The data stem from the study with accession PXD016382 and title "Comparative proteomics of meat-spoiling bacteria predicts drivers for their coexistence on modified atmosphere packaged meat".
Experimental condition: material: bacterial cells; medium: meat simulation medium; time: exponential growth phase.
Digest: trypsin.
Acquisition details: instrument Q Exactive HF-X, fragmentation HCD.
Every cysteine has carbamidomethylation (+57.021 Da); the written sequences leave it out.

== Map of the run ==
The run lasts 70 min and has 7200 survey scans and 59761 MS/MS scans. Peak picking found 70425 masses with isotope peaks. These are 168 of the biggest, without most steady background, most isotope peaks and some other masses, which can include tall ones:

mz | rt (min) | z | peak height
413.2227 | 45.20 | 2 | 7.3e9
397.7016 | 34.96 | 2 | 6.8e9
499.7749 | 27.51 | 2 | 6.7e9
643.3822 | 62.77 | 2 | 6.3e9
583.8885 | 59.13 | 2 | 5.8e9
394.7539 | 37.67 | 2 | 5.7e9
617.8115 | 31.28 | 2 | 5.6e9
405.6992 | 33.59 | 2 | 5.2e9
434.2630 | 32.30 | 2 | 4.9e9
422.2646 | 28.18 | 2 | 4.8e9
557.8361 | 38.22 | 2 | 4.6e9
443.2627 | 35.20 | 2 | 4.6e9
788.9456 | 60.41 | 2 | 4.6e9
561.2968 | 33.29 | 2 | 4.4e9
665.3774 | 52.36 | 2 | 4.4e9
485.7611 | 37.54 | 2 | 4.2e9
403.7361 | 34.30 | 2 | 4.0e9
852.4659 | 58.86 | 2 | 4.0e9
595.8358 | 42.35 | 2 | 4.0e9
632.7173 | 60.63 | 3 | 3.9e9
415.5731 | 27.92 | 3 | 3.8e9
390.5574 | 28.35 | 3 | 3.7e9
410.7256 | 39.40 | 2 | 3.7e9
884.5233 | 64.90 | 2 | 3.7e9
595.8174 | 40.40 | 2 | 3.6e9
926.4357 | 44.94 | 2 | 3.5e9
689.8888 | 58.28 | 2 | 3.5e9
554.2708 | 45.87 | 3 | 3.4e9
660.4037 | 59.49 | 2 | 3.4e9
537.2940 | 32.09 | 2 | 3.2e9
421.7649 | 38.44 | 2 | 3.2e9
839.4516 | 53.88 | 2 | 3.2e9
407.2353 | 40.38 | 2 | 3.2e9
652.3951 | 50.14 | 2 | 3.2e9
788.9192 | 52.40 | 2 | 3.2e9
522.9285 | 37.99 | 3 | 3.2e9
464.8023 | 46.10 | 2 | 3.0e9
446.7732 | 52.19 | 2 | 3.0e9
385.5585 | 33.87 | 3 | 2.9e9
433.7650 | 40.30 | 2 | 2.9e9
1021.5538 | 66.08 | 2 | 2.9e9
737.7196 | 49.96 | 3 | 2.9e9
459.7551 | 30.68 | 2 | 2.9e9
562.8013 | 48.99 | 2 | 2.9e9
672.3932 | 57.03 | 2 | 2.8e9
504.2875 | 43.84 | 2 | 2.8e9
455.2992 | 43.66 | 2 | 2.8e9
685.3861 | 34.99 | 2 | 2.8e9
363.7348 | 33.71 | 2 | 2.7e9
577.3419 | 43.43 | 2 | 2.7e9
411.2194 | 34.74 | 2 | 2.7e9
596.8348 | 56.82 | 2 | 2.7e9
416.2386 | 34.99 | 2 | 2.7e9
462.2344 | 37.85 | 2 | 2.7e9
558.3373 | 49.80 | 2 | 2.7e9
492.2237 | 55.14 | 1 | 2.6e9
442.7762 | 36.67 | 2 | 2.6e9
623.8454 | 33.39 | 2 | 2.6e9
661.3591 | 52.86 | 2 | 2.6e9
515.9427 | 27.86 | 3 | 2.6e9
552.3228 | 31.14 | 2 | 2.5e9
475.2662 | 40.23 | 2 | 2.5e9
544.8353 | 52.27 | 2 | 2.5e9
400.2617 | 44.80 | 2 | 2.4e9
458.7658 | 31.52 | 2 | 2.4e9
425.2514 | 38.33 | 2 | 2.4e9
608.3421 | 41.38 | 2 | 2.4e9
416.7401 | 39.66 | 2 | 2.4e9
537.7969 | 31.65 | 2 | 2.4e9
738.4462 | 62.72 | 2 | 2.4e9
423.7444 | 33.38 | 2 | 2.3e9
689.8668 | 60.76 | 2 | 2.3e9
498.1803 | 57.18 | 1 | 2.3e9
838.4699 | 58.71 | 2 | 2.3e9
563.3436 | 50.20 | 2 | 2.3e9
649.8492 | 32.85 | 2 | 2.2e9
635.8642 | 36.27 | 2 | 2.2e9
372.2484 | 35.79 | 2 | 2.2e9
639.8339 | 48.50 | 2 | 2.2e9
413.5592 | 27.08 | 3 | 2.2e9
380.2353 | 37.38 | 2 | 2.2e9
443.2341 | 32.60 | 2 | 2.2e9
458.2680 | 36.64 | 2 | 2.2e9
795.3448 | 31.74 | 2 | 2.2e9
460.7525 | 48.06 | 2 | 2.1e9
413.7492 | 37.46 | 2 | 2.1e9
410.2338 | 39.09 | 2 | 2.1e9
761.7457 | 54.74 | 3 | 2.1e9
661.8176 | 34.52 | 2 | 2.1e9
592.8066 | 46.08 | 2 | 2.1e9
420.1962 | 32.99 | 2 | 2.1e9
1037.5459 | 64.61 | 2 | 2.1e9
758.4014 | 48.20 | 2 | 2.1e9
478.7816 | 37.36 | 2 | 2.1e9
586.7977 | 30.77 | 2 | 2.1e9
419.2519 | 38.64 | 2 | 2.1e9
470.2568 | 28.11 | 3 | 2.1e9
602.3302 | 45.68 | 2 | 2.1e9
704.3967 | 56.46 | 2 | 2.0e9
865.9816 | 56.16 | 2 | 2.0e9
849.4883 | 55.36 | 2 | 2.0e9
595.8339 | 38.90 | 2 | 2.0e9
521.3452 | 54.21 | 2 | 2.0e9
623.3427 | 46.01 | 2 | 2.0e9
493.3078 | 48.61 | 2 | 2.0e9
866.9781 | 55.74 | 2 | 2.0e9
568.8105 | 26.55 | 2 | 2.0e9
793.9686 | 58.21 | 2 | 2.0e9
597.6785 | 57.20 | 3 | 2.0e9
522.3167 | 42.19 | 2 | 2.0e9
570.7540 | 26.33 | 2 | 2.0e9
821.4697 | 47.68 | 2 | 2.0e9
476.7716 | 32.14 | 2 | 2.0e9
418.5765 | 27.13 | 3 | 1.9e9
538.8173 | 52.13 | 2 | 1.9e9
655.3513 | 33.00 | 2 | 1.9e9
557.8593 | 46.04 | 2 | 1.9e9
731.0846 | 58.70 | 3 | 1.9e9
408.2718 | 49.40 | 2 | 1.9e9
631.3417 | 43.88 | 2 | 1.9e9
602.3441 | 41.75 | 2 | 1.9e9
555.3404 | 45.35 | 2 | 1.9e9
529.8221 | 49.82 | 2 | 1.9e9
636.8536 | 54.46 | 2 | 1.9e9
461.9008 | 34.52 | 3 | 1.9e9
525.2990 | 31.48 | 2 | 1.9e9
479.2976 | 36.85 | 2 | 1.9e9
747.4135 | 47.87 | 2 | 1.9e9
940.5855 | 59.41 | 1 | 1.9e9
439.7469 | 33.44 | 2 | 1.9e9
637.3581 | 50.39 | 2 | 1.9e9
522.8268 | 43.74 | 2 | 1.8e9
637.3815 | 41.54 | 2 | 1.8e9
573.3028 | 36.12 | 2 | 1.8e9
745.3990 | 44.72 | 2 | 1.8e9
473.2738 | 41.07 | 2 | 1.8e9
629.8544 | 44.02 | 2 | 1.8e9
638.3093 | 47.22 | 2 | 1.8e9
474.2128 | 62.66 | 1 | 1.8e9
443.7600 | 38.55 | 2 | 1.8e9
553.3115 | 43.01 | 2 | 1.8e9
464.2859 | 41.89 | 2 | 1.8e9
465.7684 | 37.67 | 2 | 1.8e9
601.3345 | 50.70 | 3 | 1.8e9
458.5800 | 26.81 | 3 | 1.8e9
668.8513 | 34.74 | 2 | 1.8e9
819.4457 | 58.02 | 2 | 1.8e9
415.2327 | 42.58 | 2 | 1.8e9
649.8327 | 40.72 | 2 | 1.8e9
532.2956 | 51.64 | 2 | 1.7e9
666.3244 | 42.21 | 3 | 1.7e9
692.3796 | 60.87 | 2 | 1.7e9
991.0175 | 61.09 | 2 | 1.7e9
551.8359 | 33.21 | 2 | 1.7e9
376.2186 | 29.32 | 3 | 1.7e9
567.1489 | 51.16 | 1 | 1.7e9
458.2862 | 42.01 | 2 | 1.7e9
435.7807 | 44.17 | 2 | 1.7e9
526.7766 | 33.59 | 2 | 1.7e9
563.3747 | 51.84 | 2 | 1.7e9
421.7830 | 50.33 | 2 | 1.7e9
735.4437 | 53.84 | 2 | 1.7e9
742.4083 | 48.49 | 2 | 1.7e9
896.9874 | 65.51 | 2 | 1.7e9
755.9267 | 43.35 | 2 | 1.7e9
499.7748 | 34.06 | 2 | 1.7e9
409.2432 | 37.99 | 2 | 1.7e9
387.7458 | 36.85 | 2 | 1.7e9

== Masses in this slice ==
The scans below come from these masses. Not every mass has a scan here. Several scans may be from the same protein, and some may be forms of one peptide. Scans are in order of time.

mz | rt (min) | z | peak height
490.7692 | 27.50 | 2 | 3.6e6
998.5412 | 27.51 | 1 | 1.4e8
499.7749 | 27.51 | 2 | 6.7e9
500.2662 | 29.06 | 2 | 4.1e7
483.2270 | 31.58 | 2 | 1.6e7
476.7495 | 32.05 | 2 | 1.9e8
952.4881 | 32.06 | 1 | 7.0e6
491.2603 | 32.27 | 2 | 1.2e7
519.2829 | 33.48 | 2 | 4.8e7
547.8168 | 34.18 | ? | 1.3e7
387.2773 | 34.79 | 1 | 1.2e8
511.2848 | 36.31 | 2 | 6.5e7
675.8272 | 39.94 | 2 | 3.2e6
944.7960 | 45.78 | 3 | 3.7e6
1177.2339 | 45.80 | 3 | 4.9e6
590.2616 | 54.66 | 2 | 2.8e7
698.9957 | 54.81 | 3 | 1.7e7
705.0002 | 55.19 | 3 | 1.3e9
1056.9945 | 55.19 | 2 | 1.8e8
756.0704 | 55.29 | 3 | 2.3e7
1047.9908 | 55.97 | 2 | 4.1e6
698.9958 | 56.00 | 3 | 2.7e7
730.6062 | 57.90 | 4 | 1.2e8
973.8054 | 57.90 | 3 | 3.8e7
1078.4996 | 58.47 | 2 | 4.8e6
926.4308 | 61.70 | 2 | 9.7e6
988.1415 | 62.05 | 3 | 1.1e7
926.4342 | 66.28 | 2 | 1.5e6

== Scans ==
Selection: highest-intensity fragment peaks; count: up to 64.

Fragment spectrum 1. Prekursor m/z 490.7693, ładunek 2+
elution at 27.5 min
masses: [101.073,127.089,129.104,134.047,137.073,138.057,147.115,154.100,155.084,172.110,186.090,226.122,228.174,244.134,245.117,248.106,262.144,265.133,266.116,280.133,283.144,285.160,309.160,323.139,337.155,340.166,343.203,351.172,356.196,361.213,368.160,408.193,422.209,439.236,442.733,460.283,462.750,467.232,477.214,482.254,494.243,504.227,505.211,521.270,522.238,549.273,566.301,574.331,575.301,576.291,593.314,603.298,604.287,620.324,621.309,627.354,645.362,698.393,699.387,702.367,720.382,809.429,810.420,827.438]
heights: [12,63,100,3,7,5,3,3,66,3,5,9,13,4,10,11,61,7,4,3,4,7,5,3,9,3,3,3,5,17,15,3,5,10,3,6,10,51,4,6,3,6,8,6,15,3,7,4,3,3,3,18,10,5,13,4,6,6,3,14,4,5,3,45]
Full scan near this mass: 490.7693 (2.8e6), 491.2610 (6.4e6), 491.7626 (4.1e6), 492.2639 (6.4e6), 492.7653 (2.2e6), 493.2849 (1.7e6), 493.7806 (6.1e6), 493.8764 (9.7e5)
Rank 1: unknown

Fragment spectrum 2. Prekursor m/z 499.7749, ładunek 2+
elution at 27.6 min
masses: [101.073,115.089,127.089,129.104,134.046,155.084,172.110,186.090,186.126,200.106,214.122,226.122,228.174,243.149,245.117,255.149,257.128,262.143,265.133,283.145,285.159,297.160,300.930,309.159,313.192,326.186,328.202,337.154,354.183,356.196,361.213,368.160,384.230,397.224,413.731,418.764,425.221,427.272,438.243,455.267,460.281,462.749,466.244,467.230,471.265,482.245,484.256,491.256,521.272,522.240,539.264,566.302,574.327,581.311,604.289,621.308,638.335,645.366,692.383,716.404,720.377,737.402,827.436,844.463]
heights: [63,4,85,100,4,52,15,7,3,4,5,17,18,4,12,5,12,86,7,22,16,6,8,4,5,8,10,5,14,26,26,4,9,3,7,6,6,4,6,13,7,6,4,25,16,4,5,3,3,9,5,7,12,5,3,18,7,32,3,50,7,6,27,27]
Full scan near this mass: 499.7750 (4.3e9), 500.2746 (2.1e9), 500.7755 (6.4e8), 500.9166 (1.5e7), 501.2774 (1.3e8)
Rank 1: GPQAANVVKD (confidence 0.99)
Protein: Cold-shock protein (cspC, A0A1D2KNC0)
Fragment matches: 101.073 is Imm-Q; 127.089 is a2; 134.046 is y1; 155.084 is b2; 172.110 is internal QA-CO; 186.090 is internal AN; 186.126 is internal NV-CO; 200.106 is internal QA; 214.122 is internal NV; 226.122 is internal PQ; 228.174 is internal VK; 245.117 is y2-NH3; 255.149 is a3; 257.128 is internal AAN; 262.143 is y2; 265.133 is b3-H2O; 283.145 is b3; 285.159 is internal ANV; 297.160 is internal PQA; 313.192 is internal NVV; 326.186 is a4; 337.154 is b4-NH3; 354.183 is b4; 356.196 is internal AANV; 361.213 is y3; 384.230 is internal ANVV; 397.224 is a5; 413.731 is y8-H2O++; 425.221 is b5; 460.281 is y4; 462.749 is y9-NH3++; 471.265 is y9++; 482.245 is internal PQAAN; 491.256 is precursor-NH3++; 522.240 is b6-NH3; 539.264 is b6; 574.327 is y5; 581.311 is internal PQAANV; 621.308 is b7-NH3; 638.335 is b7; 645.366 is y6; 716.404 is y7; 720.377 is b8-NH3; 737.402 is b8; 827.436 is y8-NH3; 844.463 is y8

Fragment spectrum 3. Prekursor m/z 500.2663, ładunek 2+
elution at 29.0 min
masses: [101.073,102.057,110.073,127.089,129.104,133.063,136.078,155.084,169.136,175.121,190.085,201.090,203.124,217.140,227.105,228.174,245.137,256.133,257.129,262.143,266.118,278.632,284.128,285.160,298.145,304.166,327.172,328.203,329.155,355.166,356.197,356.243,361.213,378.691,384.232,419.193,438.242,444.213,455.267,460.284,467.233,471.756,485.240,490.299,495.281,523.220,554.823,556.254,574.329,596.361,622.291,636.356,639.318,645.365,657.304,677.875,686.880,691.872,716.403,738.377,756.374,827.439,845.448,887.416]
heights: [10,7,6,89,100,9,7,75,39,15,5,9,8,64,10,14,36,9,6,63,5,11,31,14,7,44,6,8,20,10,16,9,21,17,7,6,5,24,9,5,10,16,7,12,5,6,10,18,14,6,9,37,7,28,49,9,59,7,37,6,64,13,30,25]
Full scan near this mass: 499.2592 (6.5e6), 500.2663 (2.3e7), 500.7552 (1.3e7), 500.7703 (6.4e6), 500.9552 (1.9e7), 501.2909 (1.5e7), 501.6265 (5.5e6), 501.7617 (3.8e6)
Compared with scan 2, this peptide measures about 0.98 Da heavier. The peaks in common include that scan's b2, y2, y3, y4, y5, y6 and y7. Shifted by that mass, divided by the ion's charge: that scan's b3 to 284.128, b4 to 355.166, b7 to 639.318, y8 to 845.448, y9++ to 471.756.
Rank 1: GPQ(+0.98)AANVVKD (confidence 0.99)
Protein: Cold-shock protein (cspC, A0A1D2KNC0)
Fragment matches: 127.089 is a2; 155.084 is b2; 256.133 is a3; 257.129 is internal AAN; 262.143 is y2; 266.118 is b3-H2O; 284.128 is b3; 285.160 is internal ANV; 298.145 is internal PQ(+0.98)A; 327.172 is a4; 355.166 is b4; 356.197 is internal AANV; 361.213 is y3; 384.232 is internal ANVV; 460.284 is y4; 471.756 is y9++; 523.220 is b6-NH3; 574.329 is y5; 622.291 is b7-NH3; 639.318 is b7; 645.365 is y6; 716.403 is y7; 827.439 is y8-H2O; 845.448 is y8

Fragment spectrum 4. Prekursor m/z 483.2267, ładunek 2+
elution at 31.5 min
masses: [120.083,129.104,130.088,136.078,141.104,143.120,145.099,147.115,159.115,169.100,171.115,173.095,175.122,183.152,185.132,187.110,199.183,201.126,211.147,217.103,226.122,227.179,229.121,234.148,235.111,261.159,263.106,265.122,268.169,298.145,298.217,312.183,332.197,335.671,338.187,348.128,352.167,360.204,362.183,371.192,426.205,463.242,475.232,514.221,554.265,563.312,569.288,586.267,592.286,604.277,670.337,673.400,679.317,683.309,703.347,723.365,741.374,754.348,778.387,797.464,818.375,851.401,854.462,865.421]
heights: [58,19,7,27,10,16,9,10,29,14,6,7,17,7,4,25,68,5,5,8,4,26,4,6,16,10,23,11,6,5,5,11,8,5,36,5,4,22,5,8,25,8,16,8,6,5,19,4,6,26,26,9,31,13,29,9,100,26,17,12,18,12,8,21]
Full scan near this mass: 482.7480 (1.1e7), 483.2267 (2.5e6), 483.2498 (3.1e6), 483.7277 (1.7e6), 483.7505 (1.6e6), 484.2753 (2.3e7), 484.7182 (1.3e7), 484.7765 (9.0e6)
Rank 1: FDVEDGQR (confidence 0.99)
Protein: Cold-shock protein (cspC, A0A1D2KNC0)
Fragment matches: 120.083 is Imm-F; 175.122 is y1; 235.111 is a2; 263.106 is b2; 360.204 is y3; 475.232 is y4; 586.267 is y5-H2O; 604.277 is y5; 703.347 is y6; 818.375 is y7

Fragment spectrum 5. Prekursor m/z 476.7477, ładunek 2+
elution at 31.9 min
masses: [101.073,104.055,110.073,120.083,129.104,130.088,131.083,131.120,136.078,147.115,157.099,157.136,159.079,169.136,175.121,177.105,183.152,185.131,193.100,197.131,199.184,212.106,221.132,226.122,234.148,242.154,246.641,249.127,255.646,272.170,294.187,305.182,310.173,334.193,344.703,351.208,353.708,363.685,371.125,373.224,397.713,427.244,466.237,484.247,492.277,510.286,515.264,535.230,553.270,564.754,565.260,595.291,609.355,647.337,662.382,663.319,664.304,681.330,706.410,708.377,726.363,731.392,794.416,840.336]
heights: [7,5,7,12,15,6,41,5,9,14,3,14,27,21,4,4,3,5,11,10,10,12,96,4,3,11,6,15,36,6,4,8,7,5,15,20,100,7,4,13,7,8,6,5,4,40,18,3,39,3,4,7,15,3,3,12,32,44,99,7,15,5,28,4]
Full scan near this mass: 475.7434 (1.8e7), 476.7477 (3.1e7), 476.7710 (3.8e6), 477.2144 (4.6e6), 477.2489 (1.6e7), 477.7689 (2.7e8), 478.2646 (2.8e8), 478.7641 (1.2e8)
Rank 1: SAIQSDGFK (confidence 0.99)
Protein: Cold-shock protein (cspC, A0A1D2KNC0)
Fragment matches: 101.073 is Imm-Q; 120.083 is Imm-F; 129.104 is y1-H2O; 130.088 is y1-NH3; 131.083 is a2; 147.115 is y1; 159.079 is b2; 294.187 is y2; 351.208 is y3; 397.713 is y7++; 466.237 is y4; 553.270 is y5; 663.319 is y6-H2O; 664.304 is y6-NH3; 681.330 is y6; 794.416 is y7

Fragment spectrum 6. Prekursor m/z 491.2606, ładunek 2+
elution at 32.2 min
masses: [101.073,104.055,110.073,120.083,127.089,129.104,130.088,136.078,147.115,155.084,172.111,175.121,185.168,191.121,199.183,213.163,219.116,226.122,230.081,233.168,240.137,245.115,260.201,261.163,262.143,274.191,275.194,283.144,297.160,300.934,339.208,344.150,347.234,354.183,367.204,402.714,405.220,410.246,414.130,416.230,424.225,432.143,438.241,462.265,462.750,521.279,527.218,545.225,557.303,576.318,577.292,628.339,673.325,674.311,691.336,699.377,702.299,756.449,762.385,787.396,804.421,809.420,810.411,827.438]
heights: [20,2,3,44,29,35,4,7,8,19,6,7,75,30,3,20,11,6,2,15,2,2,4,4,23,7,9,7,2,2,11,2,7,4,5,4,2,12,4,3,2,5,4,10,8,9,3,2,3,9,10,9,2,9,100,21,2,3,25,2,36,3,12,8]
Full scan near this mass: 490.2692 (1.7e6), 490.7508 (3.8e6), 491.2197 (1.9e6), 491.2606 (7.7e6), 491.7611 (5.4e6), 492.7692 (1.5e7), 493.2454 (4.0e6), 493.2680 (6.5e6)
Against scan 2, the neutral mass is about 17.03 Da lighter. Recurring here: that scan's b2, b3, b4 and y2. Shifted by that mass, divided by the ion's charge: scan 2's y5 to 557.303, y6 to 628.339, y7 to 699.377, y8 to 827.438, y9++ to 462.750.
Rank 1: GPQAAN(-17.03)VVKD (confidence 0.70)
Protein: Cold-shock protein (cspC, A0A1D2KNC0), if the peptide is right
Fragment matches: 101.073 is Imm-Q; 127.089 is a2; 155.084 is b2; 245.115 is y2-NH3; 262.143 is y2; 283.144 is b3; 354.183 is b4; 405.220 is y8-H2O++; 416.230 is b9-NH3++; 462.750 is y9++; 557.303 is y5; 628.339 is y6; 699.377 is y7; 809.420 is y8-H2O; 810.411 is y8-NH3; 827.438 is y8

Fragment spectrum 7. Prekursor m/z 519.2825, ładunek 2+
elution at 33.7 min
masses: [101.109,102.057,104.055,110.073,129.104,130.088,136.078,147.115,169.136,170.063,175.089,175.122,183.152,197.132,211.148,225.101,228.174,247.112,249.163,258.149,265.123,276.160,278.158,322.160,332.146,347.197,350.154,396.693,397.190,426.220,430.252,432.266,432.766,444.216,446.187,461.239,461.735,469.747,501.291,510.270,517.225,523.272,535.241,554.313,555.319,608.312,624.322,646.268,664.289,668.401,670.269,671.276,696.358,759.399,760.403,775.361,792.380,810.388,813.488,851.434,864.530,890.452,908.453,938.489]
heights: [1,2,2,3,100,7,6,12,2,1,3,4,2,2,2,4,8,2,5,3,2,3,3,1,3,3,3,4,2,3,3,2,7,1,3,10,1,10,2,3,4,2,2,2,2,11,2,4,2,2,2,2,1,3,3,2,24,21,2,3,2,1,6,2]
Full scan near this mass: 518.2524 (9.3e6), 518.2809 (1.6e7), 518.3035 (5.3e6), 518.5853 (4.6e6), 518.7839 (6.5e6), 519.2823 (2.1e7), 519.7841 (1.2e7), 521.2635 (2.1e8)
Rank 1: VKW(+15.99)FNAEK (confidence 0.90)
Protein: Cold-shock protein (cspC, A0A1D2KNC0)
Fragment matches: 101.109 is Imm-K; 102.057 is Imm-E; 129.104 is y1-H2O; 130.088 is y1-NH3; 147.115 is y1; 211.148 is b2-NH3; 228.174 is b2; 258.149 is y2-H2O; 276.160 is y2; 347.197 is y3; 396.693 is y6-H2O++; 397.190 is y6-NH3++; 430.252 is b3; 444.216 is y4-NH3; 461.239 is y4; 469.747 is y7++; 535.241 is internal W(+15.99)FNA; 608.312 is y5; 792.380 is y6-H2O; 810.388 is y6; 938.489 is y7

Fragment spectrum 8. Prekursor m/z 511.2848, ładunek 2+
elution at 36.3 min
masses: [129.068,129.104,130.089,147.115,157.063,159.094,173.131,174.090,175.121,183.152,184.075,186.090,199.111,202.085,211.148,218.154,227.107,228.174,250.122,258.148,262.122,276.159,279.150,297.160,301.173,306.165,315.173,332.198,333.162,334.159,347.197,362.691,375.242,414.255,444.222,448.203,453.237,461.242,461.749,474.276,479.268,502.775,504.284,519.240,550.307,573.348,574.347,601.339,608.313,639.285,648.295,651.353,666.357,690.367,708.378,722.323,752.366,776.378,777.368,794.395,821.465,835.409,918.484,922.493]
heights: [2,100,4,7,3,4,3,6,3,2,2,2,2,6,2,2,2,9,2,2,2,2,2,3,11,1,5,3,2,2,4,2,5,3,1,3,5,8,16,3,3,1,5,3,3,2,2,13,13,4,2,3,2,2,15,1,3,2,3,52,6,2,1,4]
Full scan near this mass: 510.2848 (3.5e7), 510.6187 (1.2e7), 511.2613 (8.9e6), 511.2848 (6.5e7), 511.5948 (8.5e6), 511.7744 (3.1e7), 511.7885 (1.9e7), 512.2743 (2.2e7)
Relative to scan 7, this peptide measures about 16.00 Da lighter. The peaks in common include that scan's b2, y1, y2, y3, y4 and y5. Shifted by that mass, divided by the ion's charge: scan 7's b3 to 414.255, y6 to 794.395, y7 to 922.493, y7++ to 461.749.
Rank 1: VKWFNAEK (confidence 0.99)
Protein: Cold-shock protein (cspC, A0A1D2KNC0)
Fragment matches: 129.104 is y1-H2O; 130.089 is y1-NH3; 147.115 is y1; 159.094 is Imm-W; 211.148 is b2-NH3; 228.174 is b2; 258.148 is y2-H2O; 276.159 is y2; 333.162 is internal FNA; 347.197 is y3; 414.255 is b3; 448.203 is internal WFN; 453.237 is y7-NH3++; 461.242 is y4; 461.749 is y7++; 502.775 is precursor-NH3++; 519.240 is internal WFNA; 608.313 is y5; 776.378 is y6-H2O; 777.368 is y6-NH3; 794.395 is y6; 922.493 is y7
Likely co-fragmented peptide: NSLGTAFNAK (2+), giving 202.085 is b2; 218.154 is y2; 315.173 is b3; 332.198 is y3; 479.268 is y4; 550.307 is y5; 651.353 is y6; 708.378 is y7; 821.465 is y8

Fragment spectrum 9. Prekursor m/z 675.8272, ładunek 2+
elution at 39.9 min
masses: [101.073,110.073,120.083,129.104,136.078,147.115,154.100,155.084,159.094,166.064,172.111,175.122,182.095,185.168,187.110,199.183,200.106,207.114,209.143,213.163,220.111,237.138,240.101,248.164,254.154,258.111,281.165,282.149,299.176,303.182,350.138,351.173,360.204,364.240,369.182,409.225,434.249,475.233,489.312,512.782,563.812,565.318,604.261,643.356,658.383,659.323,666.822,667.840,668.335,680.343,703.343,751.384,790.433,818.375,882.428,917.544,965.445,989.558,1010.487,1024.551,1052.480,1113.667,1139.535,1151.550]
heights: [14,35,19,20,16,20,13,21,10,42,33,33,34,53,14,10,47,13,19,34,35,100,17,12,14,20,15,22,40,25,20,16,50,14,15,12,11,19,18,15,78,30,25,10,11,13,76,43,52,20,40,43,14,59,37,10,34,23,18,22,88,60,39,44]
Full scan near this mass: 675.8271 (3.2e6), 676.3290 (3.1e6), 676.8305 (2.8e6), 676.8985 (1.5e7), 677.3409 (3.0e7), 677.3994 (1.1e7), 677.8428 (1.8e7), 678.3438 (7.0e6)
Relative to scan 4, the neutral mass is about 385.20 Da heavier. The peaks in common include that scan's y1, y3, y4, y6 and y7.
Rank 1: QAVSFDVEDGQR (confidence 0.99)
Protein: Cold-shock protein (cspC, A0A1D2KNC0)
Fragment matches: 101.073 is a1; 120.083 is Imm-F; 172.111 is a2; 175.122 is y1; 182.095 is b2-H2O; 200.106 is b2; 281.165 is b3-H2O; 282.149 is b3-NH3; 299.176 is b3; 303.182 is y2; 350.138 is internal SFD; 360.204 is y3; 369.182 is b4-NH3; 475.233 is y4; 666.822 is precursor-H2O++; 703.343 is y6; 818.375 is y7; 965.445 is y8; 1052.480 is y9; 1151.550 is y10

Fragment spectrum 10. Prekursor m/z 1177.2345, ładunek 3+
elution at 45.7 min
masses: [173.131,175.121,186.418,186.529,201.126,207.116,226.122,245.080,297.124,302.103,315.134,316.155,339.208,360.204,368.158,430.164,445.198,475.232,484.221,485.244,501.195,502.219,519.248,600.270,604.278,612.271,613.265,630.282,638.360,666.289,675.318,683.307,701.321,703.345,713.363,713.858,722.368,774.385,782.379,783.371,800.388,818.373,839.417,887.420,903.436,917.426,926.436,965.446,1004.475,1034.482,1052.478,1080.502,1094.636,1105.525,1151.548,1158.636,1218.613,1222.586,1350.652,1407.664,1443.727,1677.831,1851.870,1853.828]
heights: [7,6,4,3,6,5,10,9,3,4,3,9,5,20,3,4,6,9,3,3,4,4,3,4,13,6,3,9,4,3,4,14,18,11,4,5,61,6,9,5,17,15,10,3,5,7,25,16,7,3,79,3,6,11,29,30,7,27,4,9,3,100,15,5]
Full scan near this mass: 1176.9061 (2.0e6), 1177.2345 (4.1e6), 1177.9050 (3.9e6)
Compared with scan 9, this peptide measures about 2179.04 Da heavier. Recurring here: that scan's y1, y3, y4, y6, y7, y8, y9 and y10.
Rank 1: DVFVHFSAIQSDGFKSLDEGQAVSFDVEDGQR (confidence 0.90)
Protein: Cold-shock protein (cspC, A0A1D2KNC0)
Fragment matches: 175.121 is y1; 297.124 is internal EGQ-H2O; 302.103 is internal DEG; 315.134 is internal EGQ; 316.155 is internal SLD; 360.204 is y3; 430.164 is internal DEGQ; 445.198 is internal SLDE; 475.232 is y4; 604.278 is y5; 703.345 is y6; 818.373 is y7; 917.426 is y17-H2O++; 926.436 is y17++; 965.446 is y8; 1052.478 is y9; 1151.548 is y10; 1222.586 is y11; 1350.652 is y12; 1407.664 is y13; 1851.870 is y17

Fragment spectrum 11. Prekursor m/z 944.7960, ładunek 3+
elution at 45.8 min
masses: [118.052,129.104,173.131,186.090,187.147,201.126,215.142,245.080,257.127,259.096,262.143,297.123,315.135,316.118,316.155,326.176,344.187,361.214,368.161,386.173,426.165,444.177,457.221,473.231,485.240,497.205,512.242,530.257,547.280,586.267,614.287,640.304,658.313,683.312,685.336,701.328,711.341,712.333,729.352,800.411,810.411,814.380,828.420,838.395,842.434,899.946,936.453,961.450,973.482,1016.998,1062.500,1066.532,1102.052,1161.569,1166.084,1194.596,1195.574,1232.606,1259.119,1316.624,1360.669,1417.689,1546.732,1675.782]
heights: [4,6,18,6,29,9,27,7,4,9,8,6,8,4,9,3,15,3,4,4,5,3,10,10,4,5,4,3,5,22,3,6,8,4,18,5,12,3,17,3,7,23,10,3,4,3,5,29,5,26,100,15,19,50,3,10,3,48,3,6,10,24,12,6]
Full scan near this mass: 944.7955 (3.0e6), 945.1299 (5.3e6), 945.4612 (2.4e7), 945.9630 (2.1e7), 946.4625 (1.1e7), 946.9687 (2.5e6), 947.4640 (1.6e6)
Rank 1: SLDEGQAVSFDVEDGQRGPQAAN(+0.98)VVKD (confidence 0.80); alternatively SLDEGQAVSFDVEDGQRGPQ(+0.98)AANVVKD (confidence 0.05)
The doubt is over which residue is modified.
Protein: Cold-shock protein (cspC, A0A1D2KNC0)
Fragment matches, assuming the first: 173.131 is a2; 201.126 is b2; 257.127 is internal GQA; 262.143 is y2; 297.123 is internal EGQ-H2O; 315.135 is internal EGQ; 316.155 is b3; 344.187 is y3-NH3; 361.214 is y3; 386.173 is internal EGQA; 457.221 is internal DGQR; 683.312 is b7-H2O; 828.420 is y8-NH3; 842.434 is y16++; 899.946 is y17++; 973.482 is y18++; 1016.998 is y19++; 1066.532 is y20++; 1102.052 is y21++; 1166.084 is y22++; 1194.596 is y23++; 1259.119 is y24++; 1316.624 is y25++

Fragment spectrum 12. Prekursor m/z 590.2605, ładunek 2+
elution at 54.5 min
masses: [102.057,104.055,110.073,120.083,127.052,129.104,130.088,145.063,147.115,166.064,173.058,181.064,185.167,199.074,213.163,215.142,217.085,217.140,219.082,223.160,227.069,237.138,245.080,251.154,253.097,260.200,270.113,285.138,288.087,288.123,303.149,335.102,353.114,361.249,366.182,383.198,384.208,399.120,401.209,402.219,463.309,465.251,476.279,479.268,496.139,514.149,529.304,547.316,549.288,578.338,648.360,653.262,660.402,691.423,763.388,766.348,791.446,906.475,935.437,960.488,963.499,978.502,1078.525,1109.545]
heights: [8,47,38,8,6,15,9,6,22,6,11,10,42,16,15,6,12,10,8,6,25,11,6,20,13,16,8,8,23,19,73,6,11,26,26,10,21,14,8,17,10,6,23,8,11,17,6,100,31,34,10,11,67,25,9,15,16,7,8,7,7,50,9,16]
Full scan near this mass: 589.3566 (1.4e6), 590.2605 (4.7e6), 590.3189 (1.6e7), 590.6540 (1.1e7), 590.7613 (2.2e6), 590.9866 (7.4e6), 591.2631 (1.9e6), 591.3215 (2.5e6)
Rank 1: EDGDDVFVHF (confidence 0.99)
Protein: Cold-shock protein (cspC, A0A1D2KNC0)
Fragment matches: 102.057 is a1; 110.073 is Imm-H; 120.083 is Imm-F; 217.085 is a2; 227.069 is b2-H2O; 245.080 is b2; 285.138 is y2-H2O; 288.087 is internal DGD; 303.149 is y2; 384.208 is y3-H2O; 399.120 is b4-H2O; 402.219 is y3; 514.149 is b5-H2O; 549.288 is y4; 648.360 is y5; 763.388 is y6; 935.437 is y8

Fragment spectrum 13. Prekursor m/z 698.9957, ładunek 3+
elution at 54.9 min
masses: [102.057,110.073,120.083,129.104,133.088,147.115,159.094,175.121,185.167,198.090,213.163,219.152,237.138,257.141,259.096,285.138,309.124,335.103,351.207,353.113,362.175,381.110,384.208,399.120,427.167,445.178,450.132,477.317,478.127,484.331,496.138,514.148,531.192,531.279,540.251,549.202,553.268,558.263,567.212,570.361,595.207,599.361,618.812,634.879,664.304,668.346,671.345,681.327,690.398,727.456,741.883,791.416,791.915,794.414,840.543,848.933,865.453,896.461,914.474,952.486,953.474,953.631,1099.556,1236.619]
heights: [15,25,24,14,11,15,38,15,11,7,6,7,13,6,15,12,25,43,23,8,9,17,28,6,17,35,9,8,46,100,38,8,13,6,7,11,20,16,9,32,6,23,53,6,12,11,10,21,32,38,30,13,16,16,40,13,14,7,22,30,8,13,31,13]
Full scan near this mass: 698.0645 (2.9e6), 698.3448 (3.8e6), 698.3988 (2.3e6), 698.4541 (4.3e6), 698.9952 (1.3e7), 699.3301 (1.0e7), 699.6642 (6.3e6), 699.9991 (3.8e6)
Rank 1: EDGD(-18.01)DVFVHFSAIQSDGFK (confidence 0.40); alternatively ED(-18.01)GDDVFVHFSAIQSDGFK (confidence 0.35); alternatively E(-18.01)DGDDVFVHFSAIQSDGFK (confidence 0.15)
The doubt is over which residue is modified.
Protein: Cold-shock protein (cspC, A0A1D2KNC0)
Fragment matches, assuming the first: 102.057 is a1; 110.073 is Imm-H; 120.083 is Imm-F; 129.104 is y1-H2O; 147.115 is y1; 351.207 is y3; 362.175 is internal DVF; 381.110 is b4-H2O; 384.208 is internal FVH; 399.120 is b4; 496.138 is b5-H2O; 514.148 is b5; 531.279 is internal FVHF; 553.268 is y5; 595.207 is b6-H2O; 618.812 is y11++; 664.304 is y6-NH3; 668.346 is y12++; 681.327 is y6; 741.883 is y13++; 791.416 is y14++; 791.915 is y14++ iso1; 794.414 is y7; 848.933 is y15++; 865.453 is y8; 952.486 is y9; 1099.556 is y10; 1236.619 is y11

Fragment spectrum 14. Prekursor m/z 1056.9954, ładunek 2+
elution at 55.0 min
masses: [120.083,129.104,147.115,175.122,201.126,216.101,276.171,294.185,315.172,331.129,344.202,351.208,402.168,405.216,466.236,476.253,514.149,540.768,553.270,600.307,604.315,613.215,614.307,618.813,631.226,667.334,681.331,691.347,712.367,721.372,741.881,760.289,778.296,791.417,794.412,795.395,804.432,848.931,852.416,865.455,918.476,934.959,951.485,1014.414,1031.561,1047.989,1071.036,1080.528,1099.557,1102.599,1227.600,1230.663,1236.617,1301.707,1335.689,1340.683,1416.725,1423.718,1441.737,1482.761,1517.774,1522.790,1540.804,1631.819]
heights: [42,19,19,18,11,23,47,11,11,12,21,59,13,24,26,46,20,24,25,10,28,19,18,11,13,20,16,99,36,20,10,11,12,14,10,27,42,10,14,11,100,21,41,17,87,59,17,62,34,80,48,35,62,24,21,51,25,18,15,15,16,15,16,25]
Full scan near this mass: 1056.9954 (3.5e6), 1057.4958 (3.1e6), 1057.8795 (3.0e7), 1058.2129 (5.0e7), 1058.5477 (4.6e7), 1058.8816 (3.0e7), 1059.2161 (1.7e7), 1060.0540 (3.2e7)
Against scan 12, the neutral mass is about 933.47 Da heavier. Shifted by that mass: scan 12's y2 to 1236.617 (y11 here), y3 to 1335.689 (y12 here), y4 to 1482.761 (y13 here).
Rank 1: EDGDDVFVHFSAIQSDGFK (confidence 0.99)
Protein: Cold-shock protein (cspC, A0A1D2KNC0)
Fragment matches: 120.083 is Imm-F; 129.104 is y1-H2O; 147.115 is y1; 294.185 is y2; 331.129 is internal QSD; 351.208 is y3; 466.236 is y4; 514.149 is b5-H2O; 553.270 is y5; 613.215 is b6-H2O; 618.813 is y11++; 631.226 is b6; 681.331 is y6; 741.881 is y13++; 760.289 is b7-H2O; 778.296 is b7; 791.417 is y14++; 794.412 is y7; 848.931 is y15++; 865.455 is y8; 934.959 is y17++; 1047.989 is precursor-H2O++; 1099.557 is y10; 1236.617 is y11; 1335.689 is y12; 1482.761 is y13

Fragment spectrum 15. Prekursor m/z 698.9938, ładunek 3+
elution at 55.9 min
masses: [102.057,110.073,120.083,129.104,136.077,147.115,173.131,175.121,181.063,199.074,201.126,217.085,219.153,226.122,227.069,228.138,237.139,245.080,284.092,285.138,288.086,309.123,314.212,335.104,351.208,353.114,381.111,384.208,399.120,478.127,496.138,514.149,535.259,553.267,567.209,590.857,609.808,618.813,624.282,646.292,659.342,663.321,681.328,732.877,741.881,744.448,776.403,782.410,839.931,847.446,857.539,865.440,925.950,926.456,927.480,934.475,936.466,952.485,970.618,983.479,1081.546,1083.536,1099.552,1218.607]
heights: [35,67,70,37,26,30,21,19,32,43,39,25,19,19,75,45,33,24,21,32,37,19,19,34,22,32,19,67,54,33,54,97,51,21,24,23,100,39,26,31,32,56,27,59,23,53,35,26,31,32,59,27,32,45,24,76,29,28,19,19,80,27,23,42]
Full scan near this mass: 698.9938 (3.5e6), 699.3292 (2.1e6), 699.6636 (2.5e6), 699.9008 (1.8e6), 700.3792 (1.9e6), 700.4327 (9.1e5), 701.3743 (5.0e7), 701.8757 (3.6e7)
Rank 1: no confident match

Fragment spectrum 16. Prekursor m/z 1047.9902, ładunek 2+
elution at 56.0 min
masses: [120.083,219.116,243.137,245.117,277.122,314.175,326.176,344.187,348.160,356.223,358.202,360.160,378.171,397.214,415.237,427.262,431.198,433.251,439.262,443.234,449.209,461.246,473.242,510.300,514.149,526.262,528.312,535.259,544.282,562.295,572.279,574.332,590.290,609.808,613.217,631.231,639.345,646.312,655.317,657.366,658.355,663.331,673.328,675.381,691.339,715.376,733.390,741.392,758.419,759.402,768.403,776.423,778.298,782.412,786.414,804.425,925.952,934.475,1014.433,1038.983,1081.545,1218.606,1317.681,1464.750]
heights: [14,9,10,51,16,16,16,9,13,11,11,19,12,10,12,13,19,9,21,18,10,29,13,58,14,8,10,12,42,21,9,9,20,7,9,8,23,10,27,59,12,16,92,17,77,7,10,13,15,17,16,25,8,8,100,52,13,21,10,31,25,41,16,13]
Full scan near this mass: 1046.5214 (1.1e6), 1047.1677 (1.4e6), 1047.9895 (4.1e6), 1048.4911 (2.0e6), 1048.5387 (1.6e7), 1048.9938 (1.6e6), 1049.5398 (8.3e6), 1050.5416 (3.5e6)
Rank 1: EDGDDVFVHFSAIQSD(-18.01)GFK (confidence 0.20); alternatively EDGDDVFVHFSAIQS(-18.01)DGFK (confidence 0.20)
The doubt is over which residue is modified.
Protein: Cold-shock protein (cspC, A0A1D2KNC0), if the peptide is right
Fragment matches, assuming the first: 120.083 is Imm-F; 431.198 is y4-NH3; 514.149 is b5-H2O; 535.259 is y5; 609.808 is y11++; 613.217 is b6-H2O; 631.231 is b6; 778.298 is b7; 782.412 is y14++; 925.952 is y17++; 934.475 is y9; 1014.433 is b9; 1038.983 is precursor-H2O++; 1081.545 is y10; 1218.606 is y11; 1317.681 is y12; 1464.750 is y13

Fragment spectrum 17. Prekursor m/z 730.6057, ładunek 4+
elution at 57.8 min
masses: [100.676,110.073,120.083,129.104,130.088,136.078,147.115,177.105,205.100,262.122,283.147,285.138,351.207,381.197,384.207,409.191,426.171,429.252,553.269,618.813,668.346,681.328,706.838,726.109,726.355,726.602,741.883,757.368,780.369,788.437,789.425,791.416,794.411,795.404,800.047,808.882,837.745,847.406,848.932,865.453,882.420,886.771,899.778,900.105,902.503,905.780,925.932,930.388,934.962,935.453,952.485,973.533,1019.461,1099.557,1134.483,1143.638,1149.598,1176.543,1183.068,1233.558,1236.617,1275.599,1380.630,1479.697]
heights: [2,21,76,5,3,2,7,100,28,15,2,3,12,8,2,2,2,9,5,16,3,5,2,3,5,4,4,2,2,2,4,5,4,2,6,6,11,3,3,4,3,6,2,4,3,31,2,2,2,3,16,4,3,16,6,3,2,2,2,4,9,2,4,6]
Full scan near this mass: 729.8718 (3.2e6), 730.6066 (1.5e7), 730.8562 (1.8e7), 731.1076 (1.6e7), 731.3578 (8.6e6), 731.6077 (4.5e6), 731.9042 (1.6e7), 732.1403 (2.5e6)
Against scan 14, this peptide measures about 806.42 Da heavier. Shared peaks include scan 14's y8, y10, y11, y11++, y13++, y14++, y15++ and y17++.
Rank 1: GFGFIEREDGDDVFVHFSAIQSDGFK (confidence 0.99)
Protein: Cold-shock protein (cspC, A0A1D2KNC0)
Fragment matches: 110.073 is Imm-H; 120.083 is Imm-F; 129.104 is y1-H2O; 130.088 is y1-NH3; 147.115 is y1; 177.105 is a2; 205.100 is b2; 262.122 is b3; 285.138 is internal HF; 351.207 is y3; 381.197 is a4; 384.207 is internal FVH; 409.191 is b4; 553.269 is y5; 618.813 is y11++; 668.346 is y12++; 681.328 is y6; 726.109 is precursor-H2O++++; 726.355 is precursor-NH3++++; 726.602 is precursor-NH3++++ iso1; 741.883 is y13++; 791.416 is y14++; 794.411 is y7; 800.047 is y21+++; 837.745 is y22+++; 848.932 is y15++; 865.453 is y8; 886.771 is y23+++; 905.780 is y24+++; 934.962 is y17++; 935.453 is y9-NH3; 952.485 is y9; 1019.461 is b18-NH3++; 1099.557 is y10; 1236.617 is y11

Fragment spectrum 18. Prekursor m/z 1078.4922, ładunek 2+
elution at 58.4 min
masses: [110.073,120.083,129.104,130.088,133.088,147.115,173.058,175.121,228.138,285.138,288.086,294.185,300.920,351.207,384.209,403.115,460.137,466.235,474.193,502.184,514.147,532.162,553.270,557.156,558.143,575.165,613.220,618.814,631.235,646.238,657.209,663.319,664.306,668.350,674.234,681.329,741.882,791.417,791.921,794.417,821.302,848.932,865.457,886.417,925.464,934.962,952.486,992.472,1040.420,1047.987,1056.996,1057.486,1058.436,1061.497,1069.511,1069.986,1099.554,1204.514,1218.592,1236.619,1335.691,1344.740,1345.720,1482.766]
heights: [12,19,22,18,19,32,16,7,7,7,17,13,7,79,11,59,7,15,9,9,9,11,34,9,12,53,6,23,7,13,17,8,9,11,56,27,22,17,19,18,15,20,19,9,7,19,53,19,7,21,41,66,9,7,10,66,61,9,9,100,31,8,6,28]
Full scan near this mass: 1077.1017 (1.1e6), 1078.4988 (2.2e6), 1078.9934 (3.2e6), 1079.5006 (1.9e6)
Compared with scan 14, the neutral mass is about 42.99 Da heavier. Recurring here: that scan's y11, y11++, y12, y13, y13++, y14++, y15++ and y17++. Moved by the same mass: scan 14's b6 to 674.234, b7 to 821.302.
Rank 1: (+43.01)-EDGDDVFVHFSAIQSDGFK (confidence 0.90)
Protein: Cold-shock protein (cspC, A0A1D2KNC0)
Fragment matches: 110.073 is Imm-H; 120.083 is Imm-F; 129.104 is y1-H2O; 130.088 is y1-NH3; 147.115 is y1; 173.058 is b1; 285.138 is internal HF; 288.086 is b2; 294.185 is y2; 351.207 is y3; 384.209 is internal FVH; 403.115 is internal DGDD; 460.137 is b4; 466.235 is y4; 553.270 is y5; 557.156 is b5-H2O; 575.165 is b5; 618.814 is y11++; 646.238 is a6; 663.319 is y6-H2O; 664.306 is y6-NH3; 668.350 is y12++; 674.234 is b6; 681.329 is y6; 741.882 is y13++; 791.417 is y14++; 791.921 is y14++ iso1; 794.417 is y7; 821.302 is b7; 848.932 is y15++; 865.457 is y8; 934.962 is y17++; 952.486 is y9; 992.472 is y18++; 1069.986 is precursor-NH3++; 1099.554 is y10; 1204.514 is b10; 1236.619 is y11; 1335.691 is y12; 1482.766 is y13

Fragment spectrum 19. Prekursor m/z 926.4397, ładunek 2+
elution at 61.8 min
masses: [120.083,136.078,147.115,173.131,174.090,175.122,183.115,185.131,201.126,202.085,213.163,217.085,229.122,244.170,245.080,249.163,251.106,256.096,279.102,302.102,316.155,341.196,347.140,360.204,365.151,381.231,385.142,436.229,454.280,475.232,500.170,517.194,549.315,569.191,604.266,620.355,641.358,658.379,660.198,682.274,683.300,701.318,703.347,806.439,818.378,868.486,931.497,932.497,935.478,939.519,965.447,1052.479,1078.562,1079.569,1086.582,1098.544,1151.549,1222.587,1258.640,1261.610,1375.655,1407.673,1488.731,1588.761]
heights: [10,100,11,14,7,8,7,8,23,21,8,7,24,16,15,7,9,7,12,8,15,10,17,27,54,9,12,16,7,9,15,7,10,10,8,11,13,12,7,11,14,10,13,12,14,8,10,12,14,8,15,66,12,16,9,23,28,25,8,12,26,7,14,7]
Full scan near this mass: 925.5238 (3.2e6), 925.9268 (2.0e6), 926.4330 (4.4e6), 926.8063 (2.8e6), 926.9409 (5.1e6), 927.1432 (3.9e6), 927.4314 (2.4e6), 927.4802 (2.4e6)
Compared with scan 9, the neutral mass is about 501.23 Da heavier. Recurring here: that scan's y1, y3, y4, y6, y7, y8, y9 and y10. Shifted by that mass: that scan's b2 to 701.318 (b7 here).
Rank 1: SLDEGQAVSFDVEDGQR (confidence 0.99)
Protein: Cold-shock protein (cspC, A0A1D2KNC0)
Fragment matches: 120.083 is Imm-F; 173.131 is a2; 175.122 is y1; 183.115 is b2-H2O; 201.126 is b2; 302.102 is internal DEG; 316.155 is b3; 360.204 is y3; 475.232 is y4; 701.318 is b7; 703.347 is y6; 818.378 is y7; 965.447 is y8; 1052.479 is y9; 1151.549 is y10; 1222.587 is y11; 1407.673 is y13

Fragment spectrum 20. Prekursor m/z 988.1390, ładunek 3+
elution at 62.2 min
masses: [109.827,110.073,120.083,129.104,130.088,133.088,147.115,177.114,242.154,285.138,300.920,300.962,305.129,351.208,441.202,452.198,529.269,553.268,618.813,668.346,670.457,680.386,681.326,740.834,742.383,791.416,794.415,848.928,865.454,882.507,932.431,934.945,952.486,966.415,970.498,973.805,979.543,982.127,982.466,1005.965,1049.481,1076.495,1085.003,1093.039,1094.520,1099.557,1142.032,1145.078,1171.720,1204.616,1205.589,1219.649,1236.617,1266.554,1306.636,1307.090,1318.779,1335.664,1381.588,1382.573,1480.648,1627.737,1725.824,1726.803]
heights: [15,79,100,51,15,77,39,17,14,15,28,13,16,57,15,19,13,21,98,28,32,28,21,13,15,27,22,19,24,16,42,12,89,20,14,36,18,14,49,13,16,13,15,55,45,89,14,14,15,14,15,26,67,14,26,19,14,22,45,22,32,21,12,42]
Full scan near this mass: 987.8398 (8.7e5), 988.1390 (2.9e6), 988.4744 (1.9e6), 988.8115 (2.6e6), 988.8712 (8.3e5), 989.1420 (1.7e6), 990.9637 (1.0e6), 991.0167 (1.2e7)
Rank 1: (+43.01)-GFGFIEREDGDDVFVHFSAIQSDGFK (confidence 0.40)
Protein: Cold-shock protein (cspC, A0A1D2KNC0), if the peptide is right
Fragment matches: 110.073 is Imm-H; 120.083 is Imm-F; 129.104 is y1-H2O; 130.088 is y1-NH3; 147.115 is y1; 242.154 is internal IQ; 285.138 is internal HF; 305.129 is b3; 351.208 is y3; 452.198 is b4; 553.268 is y5; 618.813 is y11++; 668.346 is y12++; 681.326 is y6; 740.834 is b13++; 791.416 is y14++; 794.415 is y7; 848.928 is y15++; 865.454 is y8; 932.431 is b16++; 952.486 is y9; 982.127 is precursor-H2O+++; 982.466 is precursor-NH3+++; 1005.965 is b17++; 1049.481 is b18++; 1076.495 is b9-H2O; 1085.003 is b19++; 1099.557 is y10; 1236.617 is y11; 1266.554 is b11; 1381.588 is b12; 1480.648 is b13; 1627.737 is b14; 1726.803 is b15

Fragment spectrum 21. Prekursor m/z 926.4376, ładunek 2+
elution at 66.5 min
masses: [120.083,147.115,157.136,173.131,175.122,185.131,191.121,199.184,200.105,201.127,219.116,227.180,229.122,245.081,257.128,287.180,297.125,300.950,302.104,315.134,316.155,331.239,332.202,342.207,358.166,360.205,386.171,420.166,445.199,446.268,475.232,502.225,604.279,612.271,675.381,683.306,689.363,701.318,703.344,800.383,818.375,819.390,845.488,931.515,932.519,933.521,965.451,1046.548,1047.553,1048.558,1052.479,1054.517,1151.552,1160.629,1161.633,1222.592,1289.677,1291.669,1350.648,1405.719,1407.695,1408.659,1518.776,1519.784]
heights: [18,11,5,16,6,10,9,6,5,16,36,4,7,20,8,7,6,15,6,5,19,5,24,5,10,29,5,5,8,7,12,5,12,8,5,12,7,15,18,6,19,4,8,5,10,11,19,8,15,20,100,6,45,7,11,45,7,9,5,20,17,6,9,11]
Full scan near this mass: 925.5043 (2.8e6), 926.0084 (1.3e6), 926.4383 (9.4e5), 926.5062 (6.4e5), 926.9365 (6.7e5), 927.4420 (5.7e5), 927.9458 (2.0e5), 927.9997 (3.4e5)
The same precursor as scan 19, but 5 min later. Recurring here: scan 19's y3, y4, y6, y7, y8, y9, y10 and y11.
Rank 1: SLDEGQAVSFDVEDGQR (confidence 0.99)
Protein: Cold-shock protein (cspC, A0A1D2KNC0)
Fragment matches: 120.083 is Imm-F; 173.131 is a2; 175.122 is y1; 200.105 is internal QA; 201.127 is b2; 229.122 is internal LD; 245.081 is internal DE; 257.128 is internal GQA; 297.125 is internal EGQ-H2O; 302.104 is internal DEG; 315.134 is internal EGQ; 316.155 is b3; 358.166 is internal LDE; 360.205 is y3; 386.171 is internal EGQA; 445.199 is b4; 475.232 is y4; 502.225 is b5; 604.279 is y5; 612.271 is b6-H2O; 683.306 is b7-H2O; 701.318 is b7; 703.344 is y6; 800.383 is b8; 818.375 is y7; 965.451 is y8; 1052.479 is y9; 1151.552 is y10; 1222.592 is y11; 1350.648 is y12

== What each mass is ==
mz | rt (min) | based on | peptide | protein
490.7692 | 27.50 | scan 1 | unknown | -
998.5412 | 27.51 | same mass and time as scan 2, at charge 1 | GPQAANVVKD | cspC
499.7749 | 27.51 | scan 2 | GPQAANVVKD | cspC
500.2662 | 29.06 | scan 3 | GPQ(+0.98)AANVVKD | cspC
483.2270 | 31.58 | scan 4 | FDVEDGQR | cspC
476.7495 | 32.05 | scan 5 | SAIQSDGFK | cspC
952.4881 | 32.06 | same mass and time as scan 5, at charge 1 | SAIQSDGFK | cspC
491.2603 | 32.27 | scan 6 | GPQAAN(-17.03)VVKD (uncertain) | cspC, if the peptide is right
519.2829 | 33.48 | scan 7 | VKW(+15.99)FNAEK | cspC
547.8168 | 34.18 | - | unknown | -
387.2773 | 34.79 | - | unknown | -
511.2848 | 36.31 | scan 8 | VKWFNAEK | cspC
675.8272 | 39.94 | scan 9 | QAVSFDVEDGQR | cspC
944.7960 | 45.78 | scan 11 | SLDEGQAVSFDVEDGQRGPQAAN(+0.98)VVKD (site uncertain) | cspC
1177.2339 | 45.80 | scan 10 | DVFVHFSAIQSDGFKSLDEGQAVSFDVEDGQR | cspC
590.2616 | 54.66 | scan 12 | EDGDDVFVHF | cspC
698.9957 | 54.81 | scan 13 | EDGD(-18.01)DVFVHFSAIQSDGFK (site uncertain) | cspC
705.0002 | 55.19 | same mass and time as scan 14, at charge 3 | EDGDDVFVHFSAIQSDGFK | cspC
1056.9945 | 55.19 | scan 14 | EDGDDVFVHFSAIQSDGFK | cspC
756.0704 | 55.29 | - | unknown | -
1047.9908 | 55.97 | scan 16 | EDGDDVFVHFSAIQSD(-18.01)GFK (only a guess) | cspC, if the peptide is right
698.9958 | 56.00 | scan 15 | unknown | -
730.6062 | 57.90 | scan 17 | GFGFIEREDGDDVFVHFSAIQSDGFK | cspC
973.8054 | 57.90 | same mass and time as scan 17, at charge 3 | GFGFIEREDGDDVFVHFSAIQSDGFK | cspC
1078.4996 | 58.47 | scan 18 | (+43.01)-EDGDDVFVHFSAIQSDGFK | cspC
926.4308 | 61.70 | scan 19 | SLDEGQAVSFDVEDGQR | cspC
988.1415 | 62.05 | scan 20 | (+43.01)-GFGFIEREDGDDVFVHFSAIQSDGFK (only a guess) | cspC, if the peptide is right
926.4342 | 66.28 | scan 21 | SLDEGQAVSFDVEDGQR | cspC

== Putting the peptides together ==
- Scans 2, 3, 4, 5, 7, 8, 9, 10, 11, 12, 13, 14, 17, 18, 19 and 21: 11 peptides of Cold-shock protein (cspC, A0A1D2KNC0). These scans cover residues 6-66 of its 66 residues. Scans 6, 16 and 20 may belong here too.